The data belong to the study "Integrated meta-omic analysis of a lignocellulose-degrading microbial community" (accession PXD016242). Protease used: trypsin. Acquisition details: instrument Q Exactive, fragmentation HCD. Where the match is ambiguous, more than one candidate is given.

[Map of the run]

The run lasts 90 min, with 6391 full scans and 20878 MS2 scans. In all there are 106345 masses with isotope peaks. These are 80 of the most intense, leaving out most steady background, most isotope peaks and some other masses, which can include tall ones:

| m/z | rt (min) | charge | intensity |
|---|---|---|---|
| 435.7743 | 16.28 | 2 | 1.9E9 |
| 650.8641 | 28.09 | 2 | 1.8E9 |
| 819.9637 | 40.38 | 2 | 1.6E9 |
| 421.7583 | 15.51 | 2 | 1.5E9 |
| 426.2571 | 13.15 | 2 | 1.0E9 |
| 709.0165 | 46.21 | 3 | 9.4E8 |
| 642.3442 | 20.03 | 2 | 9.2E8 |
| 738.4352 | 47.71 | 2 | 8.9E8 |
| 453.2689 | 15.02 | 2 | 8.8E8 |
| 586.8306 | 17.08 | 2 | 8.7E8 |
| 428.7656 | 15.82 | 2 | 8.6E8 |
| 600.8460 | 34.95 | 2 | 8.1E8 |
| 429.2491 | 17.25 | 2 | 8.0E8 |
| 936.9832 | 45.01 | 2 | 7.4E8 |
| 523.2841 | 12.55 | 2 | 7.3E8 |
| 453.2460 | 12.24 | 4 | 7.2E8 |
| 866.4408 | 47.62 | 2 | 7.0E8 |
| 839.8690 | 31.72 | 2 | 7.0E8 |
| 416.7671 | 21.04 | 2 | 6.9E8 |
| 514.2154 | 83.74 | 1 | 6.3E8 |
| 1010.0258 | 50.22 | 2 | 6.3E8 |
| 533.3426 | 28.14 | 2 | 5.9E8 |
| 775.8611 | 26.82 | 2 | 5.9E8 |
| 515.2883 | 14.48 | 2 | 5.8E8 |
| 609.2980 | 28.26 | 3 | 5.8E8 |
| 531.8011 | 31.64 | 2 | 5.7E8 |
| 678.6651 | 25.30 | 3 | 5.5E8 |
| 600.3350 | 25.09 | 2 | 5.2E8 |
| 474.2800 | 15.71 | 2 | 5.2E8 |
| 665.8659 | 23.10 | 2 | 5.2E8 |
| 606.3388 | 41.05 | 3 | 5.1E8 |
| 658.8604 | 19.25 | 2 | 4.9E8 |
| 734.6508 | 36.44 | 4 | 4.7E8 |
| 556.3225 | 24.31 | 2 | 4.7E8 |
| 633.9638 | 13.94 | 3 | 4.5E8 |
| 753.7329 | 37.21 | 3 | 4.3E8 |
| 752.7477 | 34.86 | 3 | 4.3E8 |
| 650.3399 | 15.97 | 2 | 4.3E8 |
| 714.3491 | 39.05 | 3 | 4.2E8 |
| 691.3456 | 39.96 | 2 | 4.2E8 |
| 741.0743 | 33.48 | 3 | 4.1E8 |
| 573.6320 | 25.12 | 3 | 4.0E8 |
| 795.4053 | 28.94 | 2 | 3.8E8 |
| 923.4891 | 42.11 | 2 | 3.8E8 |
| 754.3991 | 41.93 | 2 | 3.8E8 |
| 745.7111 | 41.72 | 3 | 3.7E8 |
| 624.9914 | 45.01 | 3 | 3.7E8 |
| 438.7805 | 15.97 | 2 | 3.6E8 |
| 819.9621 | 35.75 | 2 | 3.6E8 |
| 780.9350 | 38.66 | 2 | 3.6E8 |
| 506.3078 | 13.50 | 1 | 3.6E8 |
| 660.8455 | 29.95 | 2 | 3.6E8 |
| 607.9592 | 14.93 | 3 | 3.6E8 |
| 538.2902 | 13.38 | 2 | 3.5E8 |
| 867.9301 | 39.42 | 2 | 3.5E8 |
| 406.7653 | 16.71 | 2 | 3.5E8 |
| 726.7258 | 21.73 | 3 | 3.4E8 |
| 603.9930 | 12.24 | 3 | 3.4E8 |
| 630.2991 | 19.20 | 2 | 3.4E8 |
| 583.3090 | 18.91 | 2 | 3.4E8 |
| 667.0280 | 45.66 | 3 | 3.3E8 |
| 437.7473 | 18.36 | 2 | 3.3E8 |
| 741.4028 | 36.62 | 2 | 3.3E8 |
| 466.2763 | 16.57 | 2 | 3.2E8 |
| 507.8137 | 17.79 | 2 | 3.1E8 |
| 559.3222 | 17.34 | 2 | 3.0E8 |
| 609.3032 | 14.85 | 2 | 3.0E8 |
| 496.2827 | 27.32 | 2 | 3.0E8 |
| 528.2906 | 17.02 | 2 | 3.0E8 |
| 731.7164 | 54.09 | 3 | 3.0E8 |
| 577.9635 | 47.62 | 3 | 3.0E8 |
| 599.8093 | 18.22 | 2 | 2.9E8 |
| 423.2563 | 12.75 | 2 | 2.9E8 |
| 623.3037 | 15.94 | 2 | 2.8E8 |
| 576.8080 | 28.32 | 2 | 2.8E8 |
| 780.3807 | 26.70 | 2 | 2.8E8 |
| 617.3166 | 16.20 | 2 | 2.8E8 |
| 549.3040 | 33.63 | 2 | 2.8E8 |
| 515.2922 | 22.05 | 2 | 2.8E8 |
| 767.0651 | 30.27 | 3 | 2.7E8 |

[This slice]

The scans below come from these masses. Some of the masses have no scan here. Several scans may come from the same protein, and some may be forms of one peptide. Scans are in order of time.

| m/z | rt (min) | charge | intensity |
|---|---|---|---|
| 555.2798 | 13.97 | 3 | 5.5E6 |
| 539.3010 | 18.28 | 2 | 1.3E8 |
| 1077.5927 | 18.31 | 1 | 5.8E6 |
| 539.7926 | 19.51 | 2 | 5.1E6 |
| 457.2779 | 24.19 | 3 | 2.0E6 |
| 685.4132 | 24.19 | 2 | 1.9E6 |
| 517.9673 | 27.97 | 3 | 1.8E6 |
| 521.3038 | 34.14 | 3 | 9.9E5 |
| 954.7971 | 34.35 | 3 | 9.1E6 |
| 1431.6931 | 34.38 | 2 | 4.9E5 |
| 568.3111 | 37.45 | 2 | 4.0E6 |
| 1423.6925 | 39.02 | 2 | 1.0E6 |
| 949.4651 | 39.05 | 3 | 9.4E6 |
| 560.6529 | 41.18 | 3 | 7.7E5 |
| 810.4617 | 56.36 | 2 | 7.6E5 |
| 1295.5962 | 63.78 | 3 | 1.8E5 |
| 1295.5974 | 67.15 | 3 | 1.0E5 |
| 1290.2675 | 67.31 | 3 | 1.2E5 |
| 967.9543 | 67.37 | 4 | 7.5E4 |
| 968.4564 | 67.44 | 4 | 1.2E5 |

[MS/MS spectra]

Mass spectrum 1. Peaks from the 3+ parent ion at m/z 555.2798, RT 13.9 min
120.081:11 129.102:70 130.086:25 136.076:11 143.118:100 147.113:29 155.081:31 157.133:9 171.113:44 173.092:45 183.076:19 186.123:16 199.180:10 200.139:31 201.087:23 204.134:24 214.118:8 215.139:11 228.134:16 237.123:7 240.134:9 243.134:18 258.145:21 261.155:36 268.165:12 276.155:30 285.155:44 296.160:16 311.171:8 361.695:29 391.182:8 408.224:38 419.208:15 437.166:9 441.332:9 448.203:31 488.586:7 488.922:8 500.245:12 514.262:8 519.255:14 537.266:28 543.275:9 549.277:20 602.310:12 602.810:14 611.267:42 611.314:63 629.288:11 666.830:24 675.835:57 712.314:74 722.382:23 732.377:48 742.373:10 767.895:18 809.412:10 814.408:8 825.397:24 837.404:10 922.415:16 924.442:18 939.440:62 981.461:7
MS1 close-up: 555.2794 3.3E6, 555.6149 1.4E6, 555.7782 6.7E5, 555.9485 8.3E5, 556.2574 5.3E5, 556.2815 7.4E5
What it could be:
1. EALELRDN(deam)GKEFGGK: 99%
Protein: Enolase (eno, B5Y9E0, Coprothermobacter proteolyticus)
Fragment annotation:
y(1)	147.113
y(2)	204.134
y(3)	261.155
y(4)	408.224
y(5)	537.266
y(7)	722.382
y(7)²⁺	361.695
y(8)	837.404
y(8)²⁺	419.208
y(11)²⁺	611.314
y(12)²⁺	675.835
y(13)²⁺	732.377
y(13)³⁺	488.586
y(14)²⁺	767.895
b(2)	201.087
b(9)²⁺	500.245
y(1)-H2O	129.102
y(1)-NH3	130.086
y(2)-H2O	186.123
y(5)-H2O	519.255
y(11)-H2O²⁺	602.310
y(12)-H2O²⁺	666.830
b(2)-H2O	183.076
b(3)-H2O	296.160
b(7)-H2O	809.412
b(8)-H2O	924.442
b(9)-H2O	981.461
a(2)	173.092
parent-H2O³⁺	549.277
int LE-CO	215.139
int KE-H2O	240.134
int LE	243.134
int KE	258.145
int ELRD	514.262
immonium F	120.081
y(13)³⁺+i	488.922
y(11)-H2O²⁺+i	602.810

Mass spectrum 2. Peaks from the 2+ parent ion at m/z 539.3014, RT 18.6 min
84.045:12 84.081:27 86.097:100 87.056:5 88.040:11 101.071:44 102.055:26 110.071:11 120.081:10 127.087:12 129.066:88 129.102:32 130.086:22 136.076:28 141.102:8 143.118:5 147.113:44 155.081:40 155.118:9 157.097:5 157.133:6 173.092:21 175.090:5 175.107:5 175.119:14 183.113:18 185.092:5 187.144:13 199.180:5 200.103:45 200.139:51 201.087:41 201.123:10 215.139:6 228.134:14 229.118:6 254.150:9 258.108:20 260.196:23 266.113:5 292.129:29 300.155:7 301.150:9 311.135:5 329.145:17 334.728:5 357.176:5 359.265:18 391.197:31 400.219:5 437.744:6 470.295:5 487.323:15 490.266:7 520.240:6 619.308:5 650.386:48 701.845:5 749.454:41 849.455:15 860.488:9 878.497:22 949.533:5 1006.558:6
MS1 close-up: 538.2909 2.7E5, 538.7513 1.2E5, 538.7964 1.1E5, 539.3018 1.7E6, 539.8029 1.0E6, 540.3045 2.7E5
What it could be:
1. AGAEVYQVLK: 99%
Protein: Enolase (eno, B5Y9E0, Coprothermobacter proteolyticus)
Fragment annotation:
y(1)	147.113
y(2)	260.196
y(3)	359.265
y(4)	487.323
y(5)	650.386
y(6)	749.454
y(7)	878.497
y(8)	949.533
y(9)	1006.558
b(2)	129.066
b(3)	200.103
b(4)	329.145
y(1)-H2O	129.102
y(1)-NH3	130.086
y(4)-NH3	470.295
y(7)-H2O	860.488
b(4)-H2O	311.135
a(2)	101.071
a(4)	301.150
int AE-CO	173.092
int QV-CO	200.139
int AE	201.087
int EV-CO	201.123
int QV	228.134
int EV	229.118
int GAE	258.108
int YQ	292.129
int AEV	300.155
int GAEV	357.176
int VYQ	391.197
int VYQV	490.266
int EVYQ	520.240
immonium E-H2O	84.045
immonium K-NH3	84.081
immonium L/I	86.097
immonium E	102.055
immonium Y	136.076

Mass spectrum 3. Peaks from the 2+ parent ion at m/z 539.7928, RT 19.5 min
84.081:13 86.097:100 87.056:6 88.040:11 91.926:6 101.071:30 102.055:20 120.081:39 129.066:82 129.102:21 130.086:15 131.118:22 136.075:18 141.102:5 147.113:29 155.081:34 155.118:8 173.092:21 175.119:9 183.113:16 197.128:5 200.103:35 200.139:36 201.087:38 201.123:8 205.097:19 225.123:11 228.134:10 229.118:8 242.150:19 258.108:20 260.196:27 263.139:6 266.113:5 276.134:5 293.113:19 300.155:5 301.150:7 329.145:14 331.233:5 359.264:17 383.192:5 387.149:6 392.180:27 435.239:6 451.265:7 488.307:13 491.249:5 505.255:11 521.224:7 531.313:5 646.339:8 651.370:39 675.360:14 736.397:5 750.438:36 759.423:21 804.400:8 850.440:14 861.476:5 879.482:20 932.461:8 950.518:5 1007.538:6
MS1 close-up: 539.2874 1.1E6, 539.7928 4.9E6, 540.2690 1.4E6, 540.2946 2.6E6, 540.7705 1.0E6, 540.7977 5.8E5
Against scan 2, the neutral mass is about 0.98 Da heavier. Shared peaks include scan 2's b(2), b(3), b(4), y(1), y(2) and y(3). Shifted by that mass: scan 2's y(4) to 488.307, y(5) to 651.370, y(6) to 750.438, y(7) to 879.482, y(8) to 950.518.
What it could be:
1. AGAEVYQ(deam)VLK: 99%
Protein: Enolase (eno, B5Y9E0, Coprothermobacter proteolyticus)
Fragment annotation:
y(1)	147.113
y(2)	260.196
y(3)	359.264
y(4)	488.307
y(5)	651.370
y(6)	750.438
y(7)	879.482
y(8)	950.518
y(9)	1007.538
b(2)	129.066
b(3)	200.103
b(4)	329.145
y(1)-H2O	129.102
y(1)-NH3	130.086
y(7)-H2O	861.476
a(2)	101.071
a(4)	301.150
int AE-CO	173.092
int AE	201.087
int EV-CO	201.123
int EV	229.118
int GAE	258.108
int VY	263.139
int YQ(deam)	293.113
int AEV	300.155
int EVY	392.180
int VYQ(deam)V	491.249
int EVYQ(deam)	521.224
immonium K-NH3	84.081
immonium L/I	86.097
immonium E	102.055
immonium Y	136.075

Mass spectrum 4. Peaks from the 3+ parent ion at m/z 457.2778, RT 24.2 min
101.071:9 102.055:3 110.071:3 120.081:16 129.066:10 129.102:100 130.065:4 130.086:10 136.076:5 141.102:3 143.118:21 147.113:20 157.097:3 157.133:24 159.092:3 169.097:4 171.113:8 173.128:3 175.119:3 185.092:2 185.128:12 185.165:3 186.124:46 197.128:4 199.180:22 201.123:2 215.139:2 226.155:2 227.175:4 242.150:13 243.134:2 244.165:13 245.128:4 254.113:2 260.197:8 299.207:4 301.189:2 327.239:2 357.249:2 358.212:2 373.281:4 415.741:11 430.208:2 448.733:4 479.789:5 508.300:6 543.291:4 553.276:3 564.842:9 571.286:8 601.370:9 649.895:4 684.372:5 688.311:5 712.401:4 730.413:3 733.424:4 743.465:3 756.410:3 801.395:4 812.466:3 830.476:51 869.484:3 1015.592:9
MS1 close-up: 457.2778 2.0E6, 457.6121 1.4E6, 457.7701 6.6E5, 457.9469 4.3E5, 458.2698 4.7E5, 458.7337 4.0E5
What it could be:
1. AGLIGKPSSWLIK: 99%
Protein: L-fucose isomerase (COPRO5265_0283, B5Y7A3, Coprothermobacter proteolyticus)
Fragment annotation:
y(1)	147.113
y(2)	260.197
y(3)	373.281
y(6)	733.424
y(7)	830.476
y(7)²⁺	415.741
y(8)²⁺	479.789
y(9)	1015.592
y(9)²⁺	508.300
y(10)²⁺	564.842
y(12)²⁺	649.895
b(2)	129.066
b(3)	242.150
y(1)-H2O	129.102
y(1)-NH3	130.086
y(6)-H2O²⁺	358.212
y(7)-H2O	812.466
a(2)	101.071
int IGK	299.207
int PSSWL	571.286
int PSSWLI	684.372
immonium W	159.092

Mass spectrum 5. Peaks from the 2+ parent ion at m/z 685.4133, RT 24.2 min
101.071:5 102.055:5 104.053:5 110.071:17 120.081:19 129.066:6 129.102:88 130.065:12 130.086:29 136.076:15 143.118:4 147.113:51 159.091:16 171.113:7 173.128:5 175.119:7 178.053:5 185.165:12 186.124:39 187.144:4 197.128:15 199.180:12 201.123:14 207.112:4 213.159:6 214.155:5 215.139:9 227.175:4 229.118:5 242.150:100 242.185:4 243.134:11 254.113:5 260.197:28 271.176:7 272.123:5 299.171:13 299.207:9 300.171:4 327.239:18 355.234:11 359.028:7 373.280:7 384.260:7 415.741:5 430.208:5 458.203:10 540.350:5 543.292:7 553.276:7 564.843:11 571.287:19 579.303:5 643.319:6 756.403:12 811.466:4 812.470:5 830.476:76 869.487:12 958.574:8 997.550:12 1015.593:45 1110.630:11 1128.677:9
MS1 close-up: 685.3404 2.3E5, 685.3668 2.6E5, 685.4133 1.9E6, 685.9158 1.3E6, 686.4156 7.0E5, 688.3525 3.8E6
Same neutral mass as scan 4, in a different charge state and at about the same time. Recurring here: scan 4's b(3), y(1), y(2), y(3), y(7), y(7)²⁺, y(9) and y(10)²⁺.
What it could be:
1. AGLIGKPSSWLIK: 99%
Protein: L-fucose isomerase (COPRO5265_0283, B5Y7A3, Coprothermobacter proteolyticus)
Fragment annotation:
y(1)	147.113
y(2)	260.197
y(3)	373.280
y(7)	830.476
y(7)²⁺	415.741
y(8)	958.574
y(9)	1015.593
y(10)	1128.677
y(10)²⁺	564.843
b(2)	129.066
b(3)	242.150
b(4)	355.234
b(6)	540.350
b(9)	811.466
b(10)	997.550
b(11)	1110.630
y(1)-H2O	129.102
y(1)-NH3	130.086
y(2)-H2O	242.185
y(7)-H2O	812.470
a(2)	101.071
a(3)	214.155
a(4)	327.239
int GL-CO	143.118
int GL	171.113
int GK	186.124
int LI-CO	199.180
int LI	227.175
int PSS-H2O	254.113
int PSS	272.123
int IGK	299.207
int WL	300.171
int PSSW	458.203
int PSSWL	571.287
immonium W	159.091

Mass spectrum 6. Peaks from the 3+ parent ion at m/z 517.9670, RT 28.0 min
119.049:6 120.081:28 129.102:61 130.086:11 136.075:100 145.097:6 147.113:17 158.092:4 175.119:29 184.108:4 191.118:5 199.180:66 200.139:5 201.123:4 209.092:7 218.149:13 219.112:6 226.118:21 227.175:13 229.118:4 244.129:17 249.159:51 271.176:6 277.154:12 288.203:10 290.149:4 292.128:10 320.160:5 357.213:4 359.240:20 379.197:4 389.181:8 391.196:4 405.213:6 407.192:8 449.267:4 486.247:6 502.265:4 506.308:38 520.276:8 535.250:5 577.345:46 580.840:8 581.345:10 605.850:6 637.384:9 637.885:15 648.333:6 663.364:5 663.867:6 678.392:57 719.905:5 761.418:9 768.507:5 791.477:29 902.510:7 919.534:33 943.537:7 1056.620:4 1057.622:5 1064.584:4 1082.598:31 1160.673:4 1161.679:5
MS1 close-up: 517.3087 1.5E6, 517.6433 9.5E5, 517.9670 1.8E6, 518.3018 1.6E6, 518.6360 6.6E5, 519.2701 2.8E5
What it could be:
1. IIDKYQLTAFALR: 99%
Protein: L-fucose isomerase (COPRO5265_0283, B5Y7A3, Coprothermobacter proteolyticus)
Fragment annotation:
y(1)	175.119
y(2)	288.203
y(3)	359.240
y(4)	506.308
y(5)	577.345
y(6)	678.392
y(7)	791.477
y(8)	919.534
y(9)	1082.598
y(10)²⁺	605.850
y(11)²⁺	663.364
y(12)²⁺	719.905
b(2)	227.175
b(6)	761.418
y(1)-NH3	158.092
y(2)-NH3	271.176
y(8)-NH3	902.510
y(9)-H2O	1064.584
a(2)	199.180
int AF-CO	191.118
int ID-CO	201.123
int AF	219.112
int ID	229.118
int DK	244.129
int AFA	290.149
int YQ	292.128
int TAF	320.160
int IDK	357.213
int TAFA	391.196
int YQL	405.213
int DKY	407.192
int IDKY	520.276
int DKYQ	535.250
immonium F	120.081
immonium Y	136.075
y(11)²⁺+i	663.867

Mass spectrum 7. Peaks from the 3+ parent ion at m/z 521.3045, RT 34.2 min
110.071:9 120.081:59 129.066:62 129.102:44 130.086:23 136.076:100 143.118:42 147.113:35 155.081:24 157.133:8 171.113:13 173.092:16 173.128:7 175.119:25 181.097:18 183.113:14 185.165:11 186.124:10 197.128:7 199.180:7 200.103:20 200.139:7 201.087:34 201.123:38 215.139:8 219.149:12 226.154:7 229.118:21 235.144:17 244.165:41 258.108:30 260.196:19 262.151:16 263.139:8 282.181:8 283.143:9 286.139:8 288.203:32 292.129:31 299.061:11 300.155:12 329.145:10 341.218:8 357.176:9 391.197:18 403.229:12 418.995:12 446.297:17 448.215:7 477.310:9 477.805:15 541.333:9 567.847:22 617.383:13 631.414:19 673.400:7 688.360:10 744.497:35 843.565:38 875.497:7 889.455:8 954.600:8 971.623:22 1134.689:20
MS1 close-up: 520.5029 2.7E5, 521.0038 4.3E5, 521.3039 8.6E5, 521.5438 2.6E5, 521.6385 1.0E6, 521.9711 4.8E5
Relative to scan 2, this peptide measures about 484.30 Da heavier. The peaks in common include that scan's b(2), b(3), b(4), y(1) and y(2). Moved by the same mass: that scan's y(3) to 843.565 (y(7) here), y(4) to 971.623 (y(8) here), y(5) to 1134.689 (y(9) here).
What it could be:
1. AGAEVYQVLK(cam)SVLK: 90%
Protein: Enolase (eno, B5Y9E0, Coprothermobacter proteolyticus)
Fragment annotation:
y(1)	147.113
y(2)	260.196
y(4)	446.297
y(5)	631.414
y(6)	744.497
y(7)	843.565
y(8)	971.623
y(9)	1134.689
y(9)²⁺	567.847
y(10)²⁺	617.383
b(2)	129.066
b(3)	200.103
b(4)	329.145
y(1)-H2O	129.102
y(1)-NH3	130.086
y(4)-NH3²⁺	215.139
y(8)-NH3	954.600
y(8)-H2O²⁺	477.310
y(8)-NH3²⁺	477.805
int GAE	258.108
int AEV	300.155
int QVL	341.218
int GAEV	357.176
int VYQ	391.197
immonium Y	136.076

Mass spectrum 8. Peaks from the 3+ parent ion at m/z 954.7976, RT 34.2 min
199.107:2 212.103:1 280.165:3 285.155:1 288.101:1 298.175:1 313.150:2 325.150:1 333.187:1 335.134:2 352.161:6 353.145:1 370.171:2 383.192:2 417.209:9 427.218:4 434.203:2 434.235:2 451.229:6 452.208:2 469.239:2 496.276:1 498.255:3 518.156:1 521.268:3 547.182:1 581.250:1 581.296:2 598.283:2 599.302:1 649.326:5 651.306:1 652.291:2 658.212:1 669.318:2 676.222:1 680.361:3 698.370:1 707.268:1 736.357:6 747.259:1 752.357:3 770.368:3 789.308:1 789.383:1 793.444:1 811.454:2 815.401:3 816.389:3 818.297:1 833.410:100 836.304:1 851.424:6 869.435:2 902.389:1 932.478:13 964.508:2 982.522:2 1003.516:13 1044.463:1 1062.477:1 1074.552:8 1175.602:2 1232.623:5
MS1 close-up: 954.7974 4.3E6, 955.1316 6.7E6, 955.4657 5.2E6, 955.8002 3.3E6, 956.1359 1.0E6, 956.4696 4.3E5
What it could be:
1. GNPTVEATVLLEDGSM(ox)GTAAVPSGASTGTR: 99%
Protein: Enolase (eno, B5Y9E0, Coprothermobacter proteolyticus)
Fragment annotation:
y(3)	333.187
y(4)	434.235
y(5)	521.268
y(7)	649.326
y(8)	736.357
y(9)	833.410
y(9)²⁺	417.209
y(10)	932.478
y(11)	1003.516
y(12)	1074.552
y(13)	1175.602
y(14)	1232.623
b(4)	370.171
b(5)	469.239
b(6)	598.283
b(7)	669.318
b(8)	770.368
b(9)	869.435
b(10)	982.522
y(9)-H2O	815.401
y(9)-NH3	816.389
b(4)-H2O	352.161
b(4)-NH3	353.145
b(5)-H2O	451.229
b(6)-NH3	581.250
b(7)-H2O	651.306
b(7)-NH3	652.291
b(8)-H2O	752.357
b(9)-H2O	851.424
b(10)-H2O	964.508
int PT	199.107
int NP	212.103
int PTV-H2O	280.165
int PTV	298.175
int NPT	313.150
int PTVE	427.218
int PTVEA	498.255
int PTVEAT	599.302

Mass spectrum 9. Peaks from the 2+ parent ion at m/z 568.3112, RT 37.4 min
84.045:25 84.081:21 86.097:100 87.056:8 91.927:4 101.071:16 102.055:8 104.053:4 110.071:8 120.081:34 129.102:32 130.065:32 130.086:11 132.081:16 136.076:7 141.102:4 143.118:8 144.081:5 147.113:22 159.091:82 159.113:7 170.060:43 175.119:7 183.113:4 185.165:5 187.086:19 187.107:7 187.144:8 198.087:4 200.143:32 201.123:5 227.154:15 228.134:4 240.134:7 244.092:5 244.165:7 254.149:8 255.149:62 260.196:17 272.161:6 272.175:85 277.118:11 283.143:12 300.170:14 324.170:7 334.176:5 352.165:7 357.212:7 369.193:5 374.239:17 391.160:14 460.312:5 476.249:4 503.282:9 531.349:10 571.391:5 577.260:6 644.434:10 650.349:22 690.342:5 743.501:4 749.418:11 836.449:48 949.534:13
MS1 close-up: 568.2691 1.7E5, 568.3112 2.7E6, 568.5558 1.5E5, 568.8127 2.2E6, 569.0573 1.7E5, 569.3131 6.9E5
What it could be:
1. WLSVFENLK: 99%
Protein: L-fucose isomerase (COPRO5265_0283, B5Y7A3, Coprothermobacter proteolyticus)
Fragment annotation:
y(1)	147.113
y(2)	260.196
y(3)	374.239
y(4)	503.282
y(5)	650.349
y(6)	749.418
y(7)	836.449
y(8)	949.534
b(2)	300.170
y(1)-H2O	129.102
y(1)-NH3	130.086
y(3)-NH3	357.212
b(3)-H2O	369.193
a(2)	272.175
int SV-CO	159.113
int LS-H2O	183.113
int SV	187.107
int LS	201.123
int NL	228.134
int EN	244.092
int FE	277.118
int SVF	334.176
int FEN	391.160
immonium E-H2O	84.045
immonium K-NH3	84.081
immonium L/I	86.097
immonium N	87.056
immonium E	102.055
immonium F	120.081
immonium W	159.091

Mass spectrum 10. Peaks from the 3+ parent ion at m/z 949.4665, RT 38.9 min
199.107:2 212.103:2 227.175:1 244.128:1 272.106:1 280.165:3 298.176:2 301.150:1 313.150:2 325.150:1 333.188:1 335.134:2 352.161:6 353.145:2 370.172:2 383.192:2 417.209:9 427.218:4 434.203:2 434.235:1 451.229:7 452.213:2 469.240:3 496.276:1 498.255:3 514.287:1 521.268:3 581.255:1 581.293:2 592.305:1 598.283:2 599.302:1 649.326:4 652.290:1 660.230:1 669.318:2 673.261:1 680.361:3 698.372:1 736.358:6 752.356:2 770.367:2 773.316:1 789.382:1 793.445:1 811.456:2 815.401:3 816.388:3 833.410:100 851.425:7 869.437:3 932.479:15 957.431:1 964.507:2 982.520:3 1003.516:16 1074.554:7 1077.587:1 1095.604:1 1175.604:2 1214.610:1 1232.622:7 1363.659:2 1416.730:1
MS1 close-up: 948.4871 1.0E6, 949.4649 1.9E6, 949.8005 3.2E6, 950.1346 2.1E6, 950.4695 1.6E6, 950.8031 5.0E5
Against scan 8, the neutral mass is about 15.99 Da lighter. The peaks in common include that scan's y(8), y(9), y(9)²⁺, y(10), y(11), y(12), y(13) and y(14).
What it could be:
1. GNPTVEATVLLEDGSMGTAAVPSGASTGTR: 99%
Protein: Enolase (eno, B5Y9E0, Coprothermobacter proteolyticus)
Fragment annotation:
y(3)	333.188
y(4)	434.235
y(5)	521.268
y(6)	592.305
y(7)	649.326
y(8)	736.358
y(9)	833.410
y(9)²⁺	417.209
y(10)	932.479
y(11)	1003.516
y(12)	1074.554
y(13)	1175.604
y(14)	1232.622
y(15)	1363.659
b(4)	370.172
b(5)	469.240
b(6)	598.283
b(7)	669.318
b(8)	770.367
b(9)	869.437
b(10)	982.520
b(11)	1095.604
y(9)-H2O	815.401
y(9)-NH3	816.388
y(14)-H2O	1214.610
b(4)-H2O	352.161
b(4)-NH3	353.145
b(5)-H2O	451.229
b(5)-NH3	452.213
b(6)-NH3	581.255
b(7)-NH3	652.290
b(8)-H2O	752.356
b(9)-H2O	851.425
b(10)-H2O	964.507
b(11)-H2O	1077.587
int PT	199.107
int NP	212.103
int LL	227.175
int TAA	244.128
int PTV-H2O	280.165
int PTV	298.176
int GTAA	301.150
int NPT	313.150
int PTVE	427.218
int PTVEA	498.255
int PTVEAT	599.302

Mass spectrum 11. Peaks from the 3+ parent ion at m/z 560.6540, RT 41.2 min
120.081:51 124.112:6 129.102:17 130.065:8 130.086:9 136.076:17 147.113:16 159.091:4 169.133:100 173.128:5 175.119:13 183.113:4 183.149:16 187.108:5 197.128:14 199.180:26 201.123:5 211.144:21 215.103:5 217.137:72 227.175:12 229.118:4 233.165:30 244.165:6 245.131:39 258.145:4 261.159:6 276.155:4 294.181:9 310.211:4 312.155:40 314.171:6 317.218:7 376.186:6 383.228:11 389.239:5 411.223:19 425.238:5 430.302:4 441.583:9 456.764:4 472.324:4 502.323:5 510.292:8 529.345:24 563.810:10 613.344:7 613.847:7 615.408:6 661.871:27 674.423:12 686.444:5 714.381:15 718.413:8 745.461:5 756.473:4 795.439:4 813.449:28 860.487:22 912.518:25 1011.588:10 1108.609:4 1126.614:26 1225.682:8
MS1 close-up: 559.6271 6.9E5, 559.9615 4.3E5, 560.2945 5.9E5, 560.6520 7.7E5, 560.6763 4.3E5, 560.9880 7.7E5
What it could be: unknown

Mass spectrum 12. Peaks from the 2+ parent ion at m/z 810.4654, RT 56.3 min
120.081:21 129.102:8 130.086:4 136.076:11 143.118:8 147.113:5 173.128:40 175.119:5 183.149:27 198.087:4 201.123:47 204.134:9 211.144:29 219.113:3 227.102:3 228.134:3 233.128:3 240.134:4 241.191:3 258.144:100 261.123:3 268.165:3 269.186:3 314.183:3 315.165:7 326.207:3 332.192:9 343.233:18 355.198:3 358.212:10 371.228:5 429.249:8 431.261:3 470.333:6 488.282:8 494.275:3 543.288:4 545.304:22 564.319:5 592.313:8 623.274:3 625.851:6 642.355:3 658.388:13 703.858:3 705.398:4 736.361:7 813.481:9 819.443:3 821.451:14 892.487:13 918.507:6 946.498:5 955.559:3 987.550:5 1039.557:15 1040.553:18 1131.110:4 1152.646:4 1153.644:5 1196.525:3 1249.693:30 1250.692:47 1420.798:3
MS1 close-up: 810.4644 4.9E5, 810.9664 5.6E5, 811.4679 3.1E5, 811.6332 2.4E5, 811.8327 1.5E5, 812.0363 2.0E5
What it could be:
1. SLGLPLFAYLGGVQGK: 99%
Protein: Enolase (eno, B5Y9E0, Coprothermobacter proteolyticus)
Fragment annotation:
y(1)	147.113
y(2)	204.134
y(3)	332.192
y(4)	431.261
y(5)	488.282
y(6)	545.304
y(7)	658.388
y(8)	821.451
y(9)	892.487
y(10)	1039.557
y(11)	1152.646
y(12)	1249.693
b(2)	201.123
b(3)	258.144
b(4)	371.228
y(1)-H2O	129.102
y(1)-NH3	130.086
y(3)-H2O	314.183
y(3)-NH3	315.165
b(3)-H2O	240.134
a(2)	173.128
a(4)	343.233
int LP-CO	183.149
int LP	211.144
int FA	219.113
int VQ	228.134
int GLP	268.165
int PLF	358.212
int PLFA	429.249
int PLFAY	592.313
int PLFAYL	705.398
immonium F	120.081
immonium Y	136.076
y(10)+i	1040.553
y(11)+i	1153.644

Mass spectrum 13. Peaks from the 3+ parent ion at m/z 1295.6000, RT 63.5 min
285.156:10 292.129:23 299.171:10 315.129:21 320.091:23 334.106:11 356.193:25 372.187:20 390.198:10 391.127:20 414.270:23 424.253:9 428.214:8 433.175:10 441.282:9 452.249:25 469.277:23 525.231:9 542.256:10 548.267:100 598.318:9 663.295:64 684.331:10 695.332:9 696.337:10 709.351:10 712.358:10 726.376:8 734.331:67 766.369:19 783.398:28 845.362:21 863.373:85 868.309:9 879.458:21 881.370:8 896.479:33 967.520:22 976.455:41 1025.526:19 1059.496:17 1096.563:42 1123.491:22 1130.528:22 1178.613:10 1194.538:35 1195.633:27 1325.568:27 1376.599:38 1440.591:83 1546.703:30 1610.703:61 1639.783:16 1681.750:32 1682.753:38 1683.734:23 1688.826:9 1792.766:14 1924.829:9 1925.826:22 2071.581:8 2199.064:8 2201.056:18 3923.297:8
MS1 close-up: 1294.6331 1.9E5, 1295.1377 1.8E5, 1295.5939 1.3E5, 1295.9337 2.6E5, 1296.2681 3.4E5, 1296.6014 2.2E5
What it could be:
1. AVANINEALAEVVIGM(ox)DAYDQAGIDMAM(ox)IEADGTENK: 99%
Protein: Enolase (eno, B5Y9E0, Coprothermobacter proteolyticus)
Fragment annotation:
y(3)	390.198
y(5)	548.267
y(6)	663.295
y(7)	734.331
y(8)	863.373
y(9)	976.455
y(10)	1123.491
y(11)	1194.538
y(12)	1325.568
y(13)	1440.591
y(15)	1610.703
y(16)	1681.750
y(18)	1924.829
b(4)	356.193
b(5)	469.277
b(7)	712.358
b(8)	783.398
b(9)	896.479
b(10)	967.520
b(11)	1096.563
b(12)	1195.633
y(3)-H2O	372.187
y(8)-H2O	845.362
y(10)-CH4SO	1059.496
y(11)-CH4SO	1130.528
y(13)-CH4SO	1376.599
y(15)-CH4SO	1546.703
y(17)-NH3	1792.766
b(5)-NH3	452.249
b(7)-NH3	695.332
b(8)-NH3	766.369
b(9)-NH3	879.458
b(12)-NH3	1178.613
a(5)	441.282
int VAN	285.156
int ANI	299.171
int NEA	315.129
int GM(ox)D	320.091
int M(ox)DA	334.106
int GM(ox)DA	391.127
int INEA	428.214
int IGM(ox)D	433.175
y(16)+i	1682.753

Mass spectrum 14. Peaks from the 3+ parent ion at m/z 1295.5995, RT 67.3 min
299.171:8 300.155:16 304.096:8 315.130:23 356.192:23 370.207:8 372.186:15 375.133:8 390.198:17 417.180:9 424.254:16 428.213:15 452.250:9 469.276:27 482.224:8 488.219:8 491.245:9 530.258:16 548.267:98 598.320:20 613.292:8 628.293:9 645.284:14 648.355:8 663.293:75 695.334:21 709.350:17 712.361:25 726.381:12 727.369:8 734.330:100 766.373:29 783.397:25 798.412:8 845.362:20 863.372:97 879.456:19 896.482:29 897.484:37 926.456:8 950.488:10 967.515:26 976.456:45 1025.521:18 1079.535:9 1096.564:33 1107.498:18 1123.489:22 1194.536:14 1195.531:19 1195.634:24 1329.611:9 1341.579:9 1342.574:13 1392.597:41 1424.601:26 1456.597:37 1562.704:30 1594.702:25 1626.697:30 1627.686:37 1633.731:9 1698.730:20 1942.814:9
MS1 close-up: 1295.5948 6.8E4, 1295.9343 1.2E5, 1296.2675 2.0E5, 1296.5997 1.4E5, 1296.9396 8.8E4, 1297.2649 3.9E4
The same precursor as scan 13, but 4 min later. A modification may sit on another residue here, which would move the fragments between the two sites. Recurring here: that scan's y(3), y(5), y(6), y(7), y(8), y(9), y(10) and y(11).
What it could be:
1. AVANINEALAEVVIGMDAYDQAGIDM(ox)AM(ox)IEADGTENK: 99%
Protein: Enolase (eno, B5Y9E0, Coprothermobacter proteolyticus)
Fragment annotation:
y(3)	390.198
y(4)	491.245
y(5)	548.267
y(6)	663.293
y(7)	734.330
y(8)	863.372
y(9)	976.456
y(10)	1123.489
y(11)	1194.536
y(13)	1456.597
y(15)	1626.697
b(4)	356.192
b(5)	469.276
b(7)	712.361
b(8)	783.397
b(9)	896.482
b(10)	967.515
b(11)	1096.564
b(12)	1195.634
y(3)-H2O	372.186
y(5)-H2O	530.258
y(6)-H2O	645.284
y(8)-H2O	845.362
y(13)-CH4SO	1392.597
y(15)-CH4SO	1562.704
y(16)-CH4SO	1633.731
b(5)-NH3	452.250
b(7)-NH3	695.334
b(8)-NH3	766.373
b(9)-NH3	879.456
b(10)-NH3	950.488
b(11)-NH3	1079.535
int ANI	299.171
int AEV	300.155
int GMD	304.096
int NEA	315.130
int QAGI	370.207
int GMDA	375.133
int IGMD	417.180
int INEA	428.213
y(11)+i	1195.531

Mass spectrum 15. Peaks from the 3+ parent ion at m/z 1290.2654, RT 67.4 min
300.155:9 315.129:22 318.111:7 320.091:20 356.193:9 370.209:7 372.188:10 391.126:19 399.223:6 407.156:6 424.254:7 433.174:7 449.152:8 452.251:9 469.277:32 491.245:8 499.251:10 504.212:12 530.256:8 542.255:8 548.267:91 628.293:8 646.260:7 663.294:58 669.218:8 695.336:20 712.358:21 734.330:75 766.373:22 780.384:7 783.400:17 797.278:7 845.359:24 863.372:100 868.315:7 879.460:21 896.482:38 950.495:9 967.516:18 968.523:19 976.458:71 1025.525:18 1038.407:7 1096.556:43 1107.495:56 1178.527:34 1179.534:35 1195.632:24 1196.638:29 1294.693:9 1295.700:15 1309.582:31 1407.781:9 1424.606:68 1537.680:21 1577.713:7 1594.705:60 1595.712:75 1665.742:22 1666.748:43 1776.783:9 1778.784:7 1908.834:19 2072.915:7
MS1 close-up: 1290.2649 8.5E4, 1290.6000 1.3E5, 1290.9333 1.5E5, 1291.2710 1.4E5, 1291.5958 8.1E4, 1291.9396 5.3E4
Relative to scan 14, this peptide measures about 16.00 Da lighter. Shared peaks include scan 14's b(11), b(12), y(4), y(5), y(6), y(7), y(8) and y(9). Moved by the same mass: scan 14's y(10) to 1107.495, y(11) to 1178.527.
What it could be:
1. AVANINEALAEVVIGM(ox)DAYDQAGIDMAMIEADGTENK: 99%
Protein: Enolase (eno, B5Y9E0, Coprothermobacter proteolyticus)
Fragment annotation:
y(4)	491.245
y(5)	548.267
y(6)	663.294
y(7)	734.330
y(8)	863.372
y(9)	976.458
y(10)	1107.495
y(11)	1178.527
y(12)	1309.582
y(13)	1424.606
y(14)	1537.680
y(15)	1594.705
y(16)	1665.742
y(18)	1908.834
b(4)	356.193
b(5)	469.277
b(7)	712.358
b(8)	783.400
b(9)	896.482
b(10)	967.516
b(11)	1096.556
b(12)	1195.632
b(13)	1294.693
b(14)	1407.781
y(3)-H2O	372.188
y(5)-H2O	530.256
y(6)-NH3	646.260
y(8)-H2O	845.359
y(17)-NH3	1776.783
b(5)-NH3	452.251
b(7)-NH3	695.336
b(8)-NH3	766.373
b(9)-NH3	879.460
b(10)-NH3	950.495
int AEV	300.155
int NEA	315.129
int DMA	318.111
int GM(ox)D	320.091
int QAGI	370.209
int GM(ox)DA	391.126
int AEVV	399.223
int YDQ	407.156
int IGM(ox)D	433.174
int DMAM	449.152
b(10)+i	968.523
y(11)+i	1179.534
b(12)+i	1196.638
y(15)+i	1595.712
y(16)+i	1666.748

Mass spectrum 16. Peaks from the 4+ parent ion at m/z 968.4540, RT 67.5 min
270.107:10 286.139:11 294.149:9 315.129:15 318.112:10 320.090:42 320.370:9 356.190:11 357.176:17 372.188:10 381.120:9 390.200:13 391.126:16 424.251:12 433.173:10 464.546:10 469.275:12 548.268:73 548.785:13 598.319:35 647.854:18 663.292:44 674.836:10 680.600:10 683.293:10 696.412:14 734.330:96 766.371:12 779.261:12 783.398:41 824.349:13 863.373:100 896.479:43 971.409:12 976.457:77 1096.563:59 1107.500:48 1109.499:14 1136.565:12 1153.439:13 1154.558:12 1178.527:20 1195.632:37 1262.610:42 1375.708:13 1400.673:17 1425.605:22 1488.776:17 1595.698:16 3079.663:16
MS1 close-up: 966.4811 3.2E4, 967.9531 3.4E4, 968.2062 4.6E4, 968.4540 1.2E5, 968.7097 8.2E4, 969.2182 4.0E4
What it could be:
1. AVANINEALAEVVIGMDAYDQAGIDM(ox)AMIEADGTENK via the M+2 peak: 55%
2. AVANINEALAEVVIGM(ox)DAYDQAGIDMAMIEADGTENK via the M+2 peak: 30%
Protein: Enolase (eno, B5Y9E0, Coprothermobacter proteolyticus)
Fragment annotation (best match):
y(3)	390.200
y(5)	548.268
y(6)	663.292
y(7)	734.330
y(8)	863.373
y(9)	976.457
y(10)	1107.500
y(11)	1178.527
b(4)	356.190
b(5)	469.275
b(8)	783.398
b(9)	896.479
b(11)	1096.563
b(12)	1195.632
y(3)-H2O	372.188
b(8)-NH3	766.371
int GID	286.139
int NEA	315.129
int MDA	318.112
int INE	357.176
int GIDM(ox)	433.173

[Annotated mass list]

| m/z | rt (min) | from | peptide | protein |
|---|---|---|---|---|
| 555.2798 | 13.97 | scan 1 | EALELRDN(deam)GKEFGGK | eno |
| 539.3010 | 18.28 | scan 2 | AGAEVYQVLK | eno |
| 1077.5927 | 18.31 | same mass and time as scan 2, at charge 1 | AGAEVYQVLK | eno |
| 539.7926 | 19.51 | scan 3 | AGAEVYQ(deam)VLK | eno |
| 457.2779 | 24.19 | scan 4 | AGLIGKPSSWLIK | L-fucose isomerase (B5Y7A3) |
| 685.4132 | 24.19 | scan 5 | AGLIGKPSSWLIK | L-fucose isomerase (B5Y7A3) |
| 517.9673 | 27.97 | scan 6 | IIDKYQLTAFALR | L-fucose isomerase (B5Y7A3) |
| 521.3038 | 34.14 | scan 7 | AGAEVYQVLK(cam)SVLK | eno |
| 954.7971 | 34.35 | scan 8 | GNPTVEATVLLEDGSM(ox)GTAAVPSGASTGTR | eno |
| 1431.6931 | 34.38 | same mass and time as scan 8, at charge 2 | GNPTVEATVLLEDGSM(ox)GTAAVPSGASTGTR | eno |
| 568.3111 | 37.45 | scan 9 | WLSVFENLK | L-fucose isomerase (B5Y7A3) |
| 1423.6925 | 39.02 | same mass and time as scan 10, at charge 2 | GNPTVEATVLLEDGSMGTAAVPSGASTGTR | eno |
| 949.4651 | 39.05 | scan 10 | GNPTVEATVLLEDGSMGTAAVPSGASTGTR | eno |
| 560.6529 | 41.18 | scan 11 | unassigned | - |
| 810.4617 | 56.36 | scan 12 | SLGLPLFAYLGGVQGK | eno |
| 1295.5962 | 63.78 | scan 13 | AVANINEALAEVVIGM(ox)DAYDQAGIDMAM(ox)IEADGTENK | eno |
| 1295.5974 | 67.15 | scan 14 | AVANINEALAEVVIGMDAYDQAGIDM(ox)AM(ox)IEADGTENK | eno |
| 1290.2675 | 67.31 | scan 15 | AVANINEALAEVVIGM(ox)DAYDQAGIDMAMIEADGTENK | eno |
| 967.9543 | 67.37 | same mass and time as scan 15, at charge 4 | AVANINEALAEVVIGM(ox)DAYDQAGIDMAMIEADGTENK | eno |
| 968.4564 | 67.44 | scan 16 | AVANINEALAEVVIGMDAYDQAGIDM(ox)AMIEADGTENK via the M+2 peak (site uncertain) | eno |

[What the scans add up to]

- Scans 1, 2, 3, 7, 8, 10, 12, 13, 14, 15 and 16: 6 peptides of Enolase (eno, B5Y9E0, Coprothermobacter proteolyticus). These scans cover residues 22-66, 71-107, 129-144 and 185-198 of its 432 residues.
- Scans 4, 5, 6 and 9: 3 peptides of L-fucose isomerase (COPRO5265_0283, B5Y7A3, Coprothermobacter proteolyticus). These scans cover residues 91-99, 103-115 and 178-190 of its 361 residues.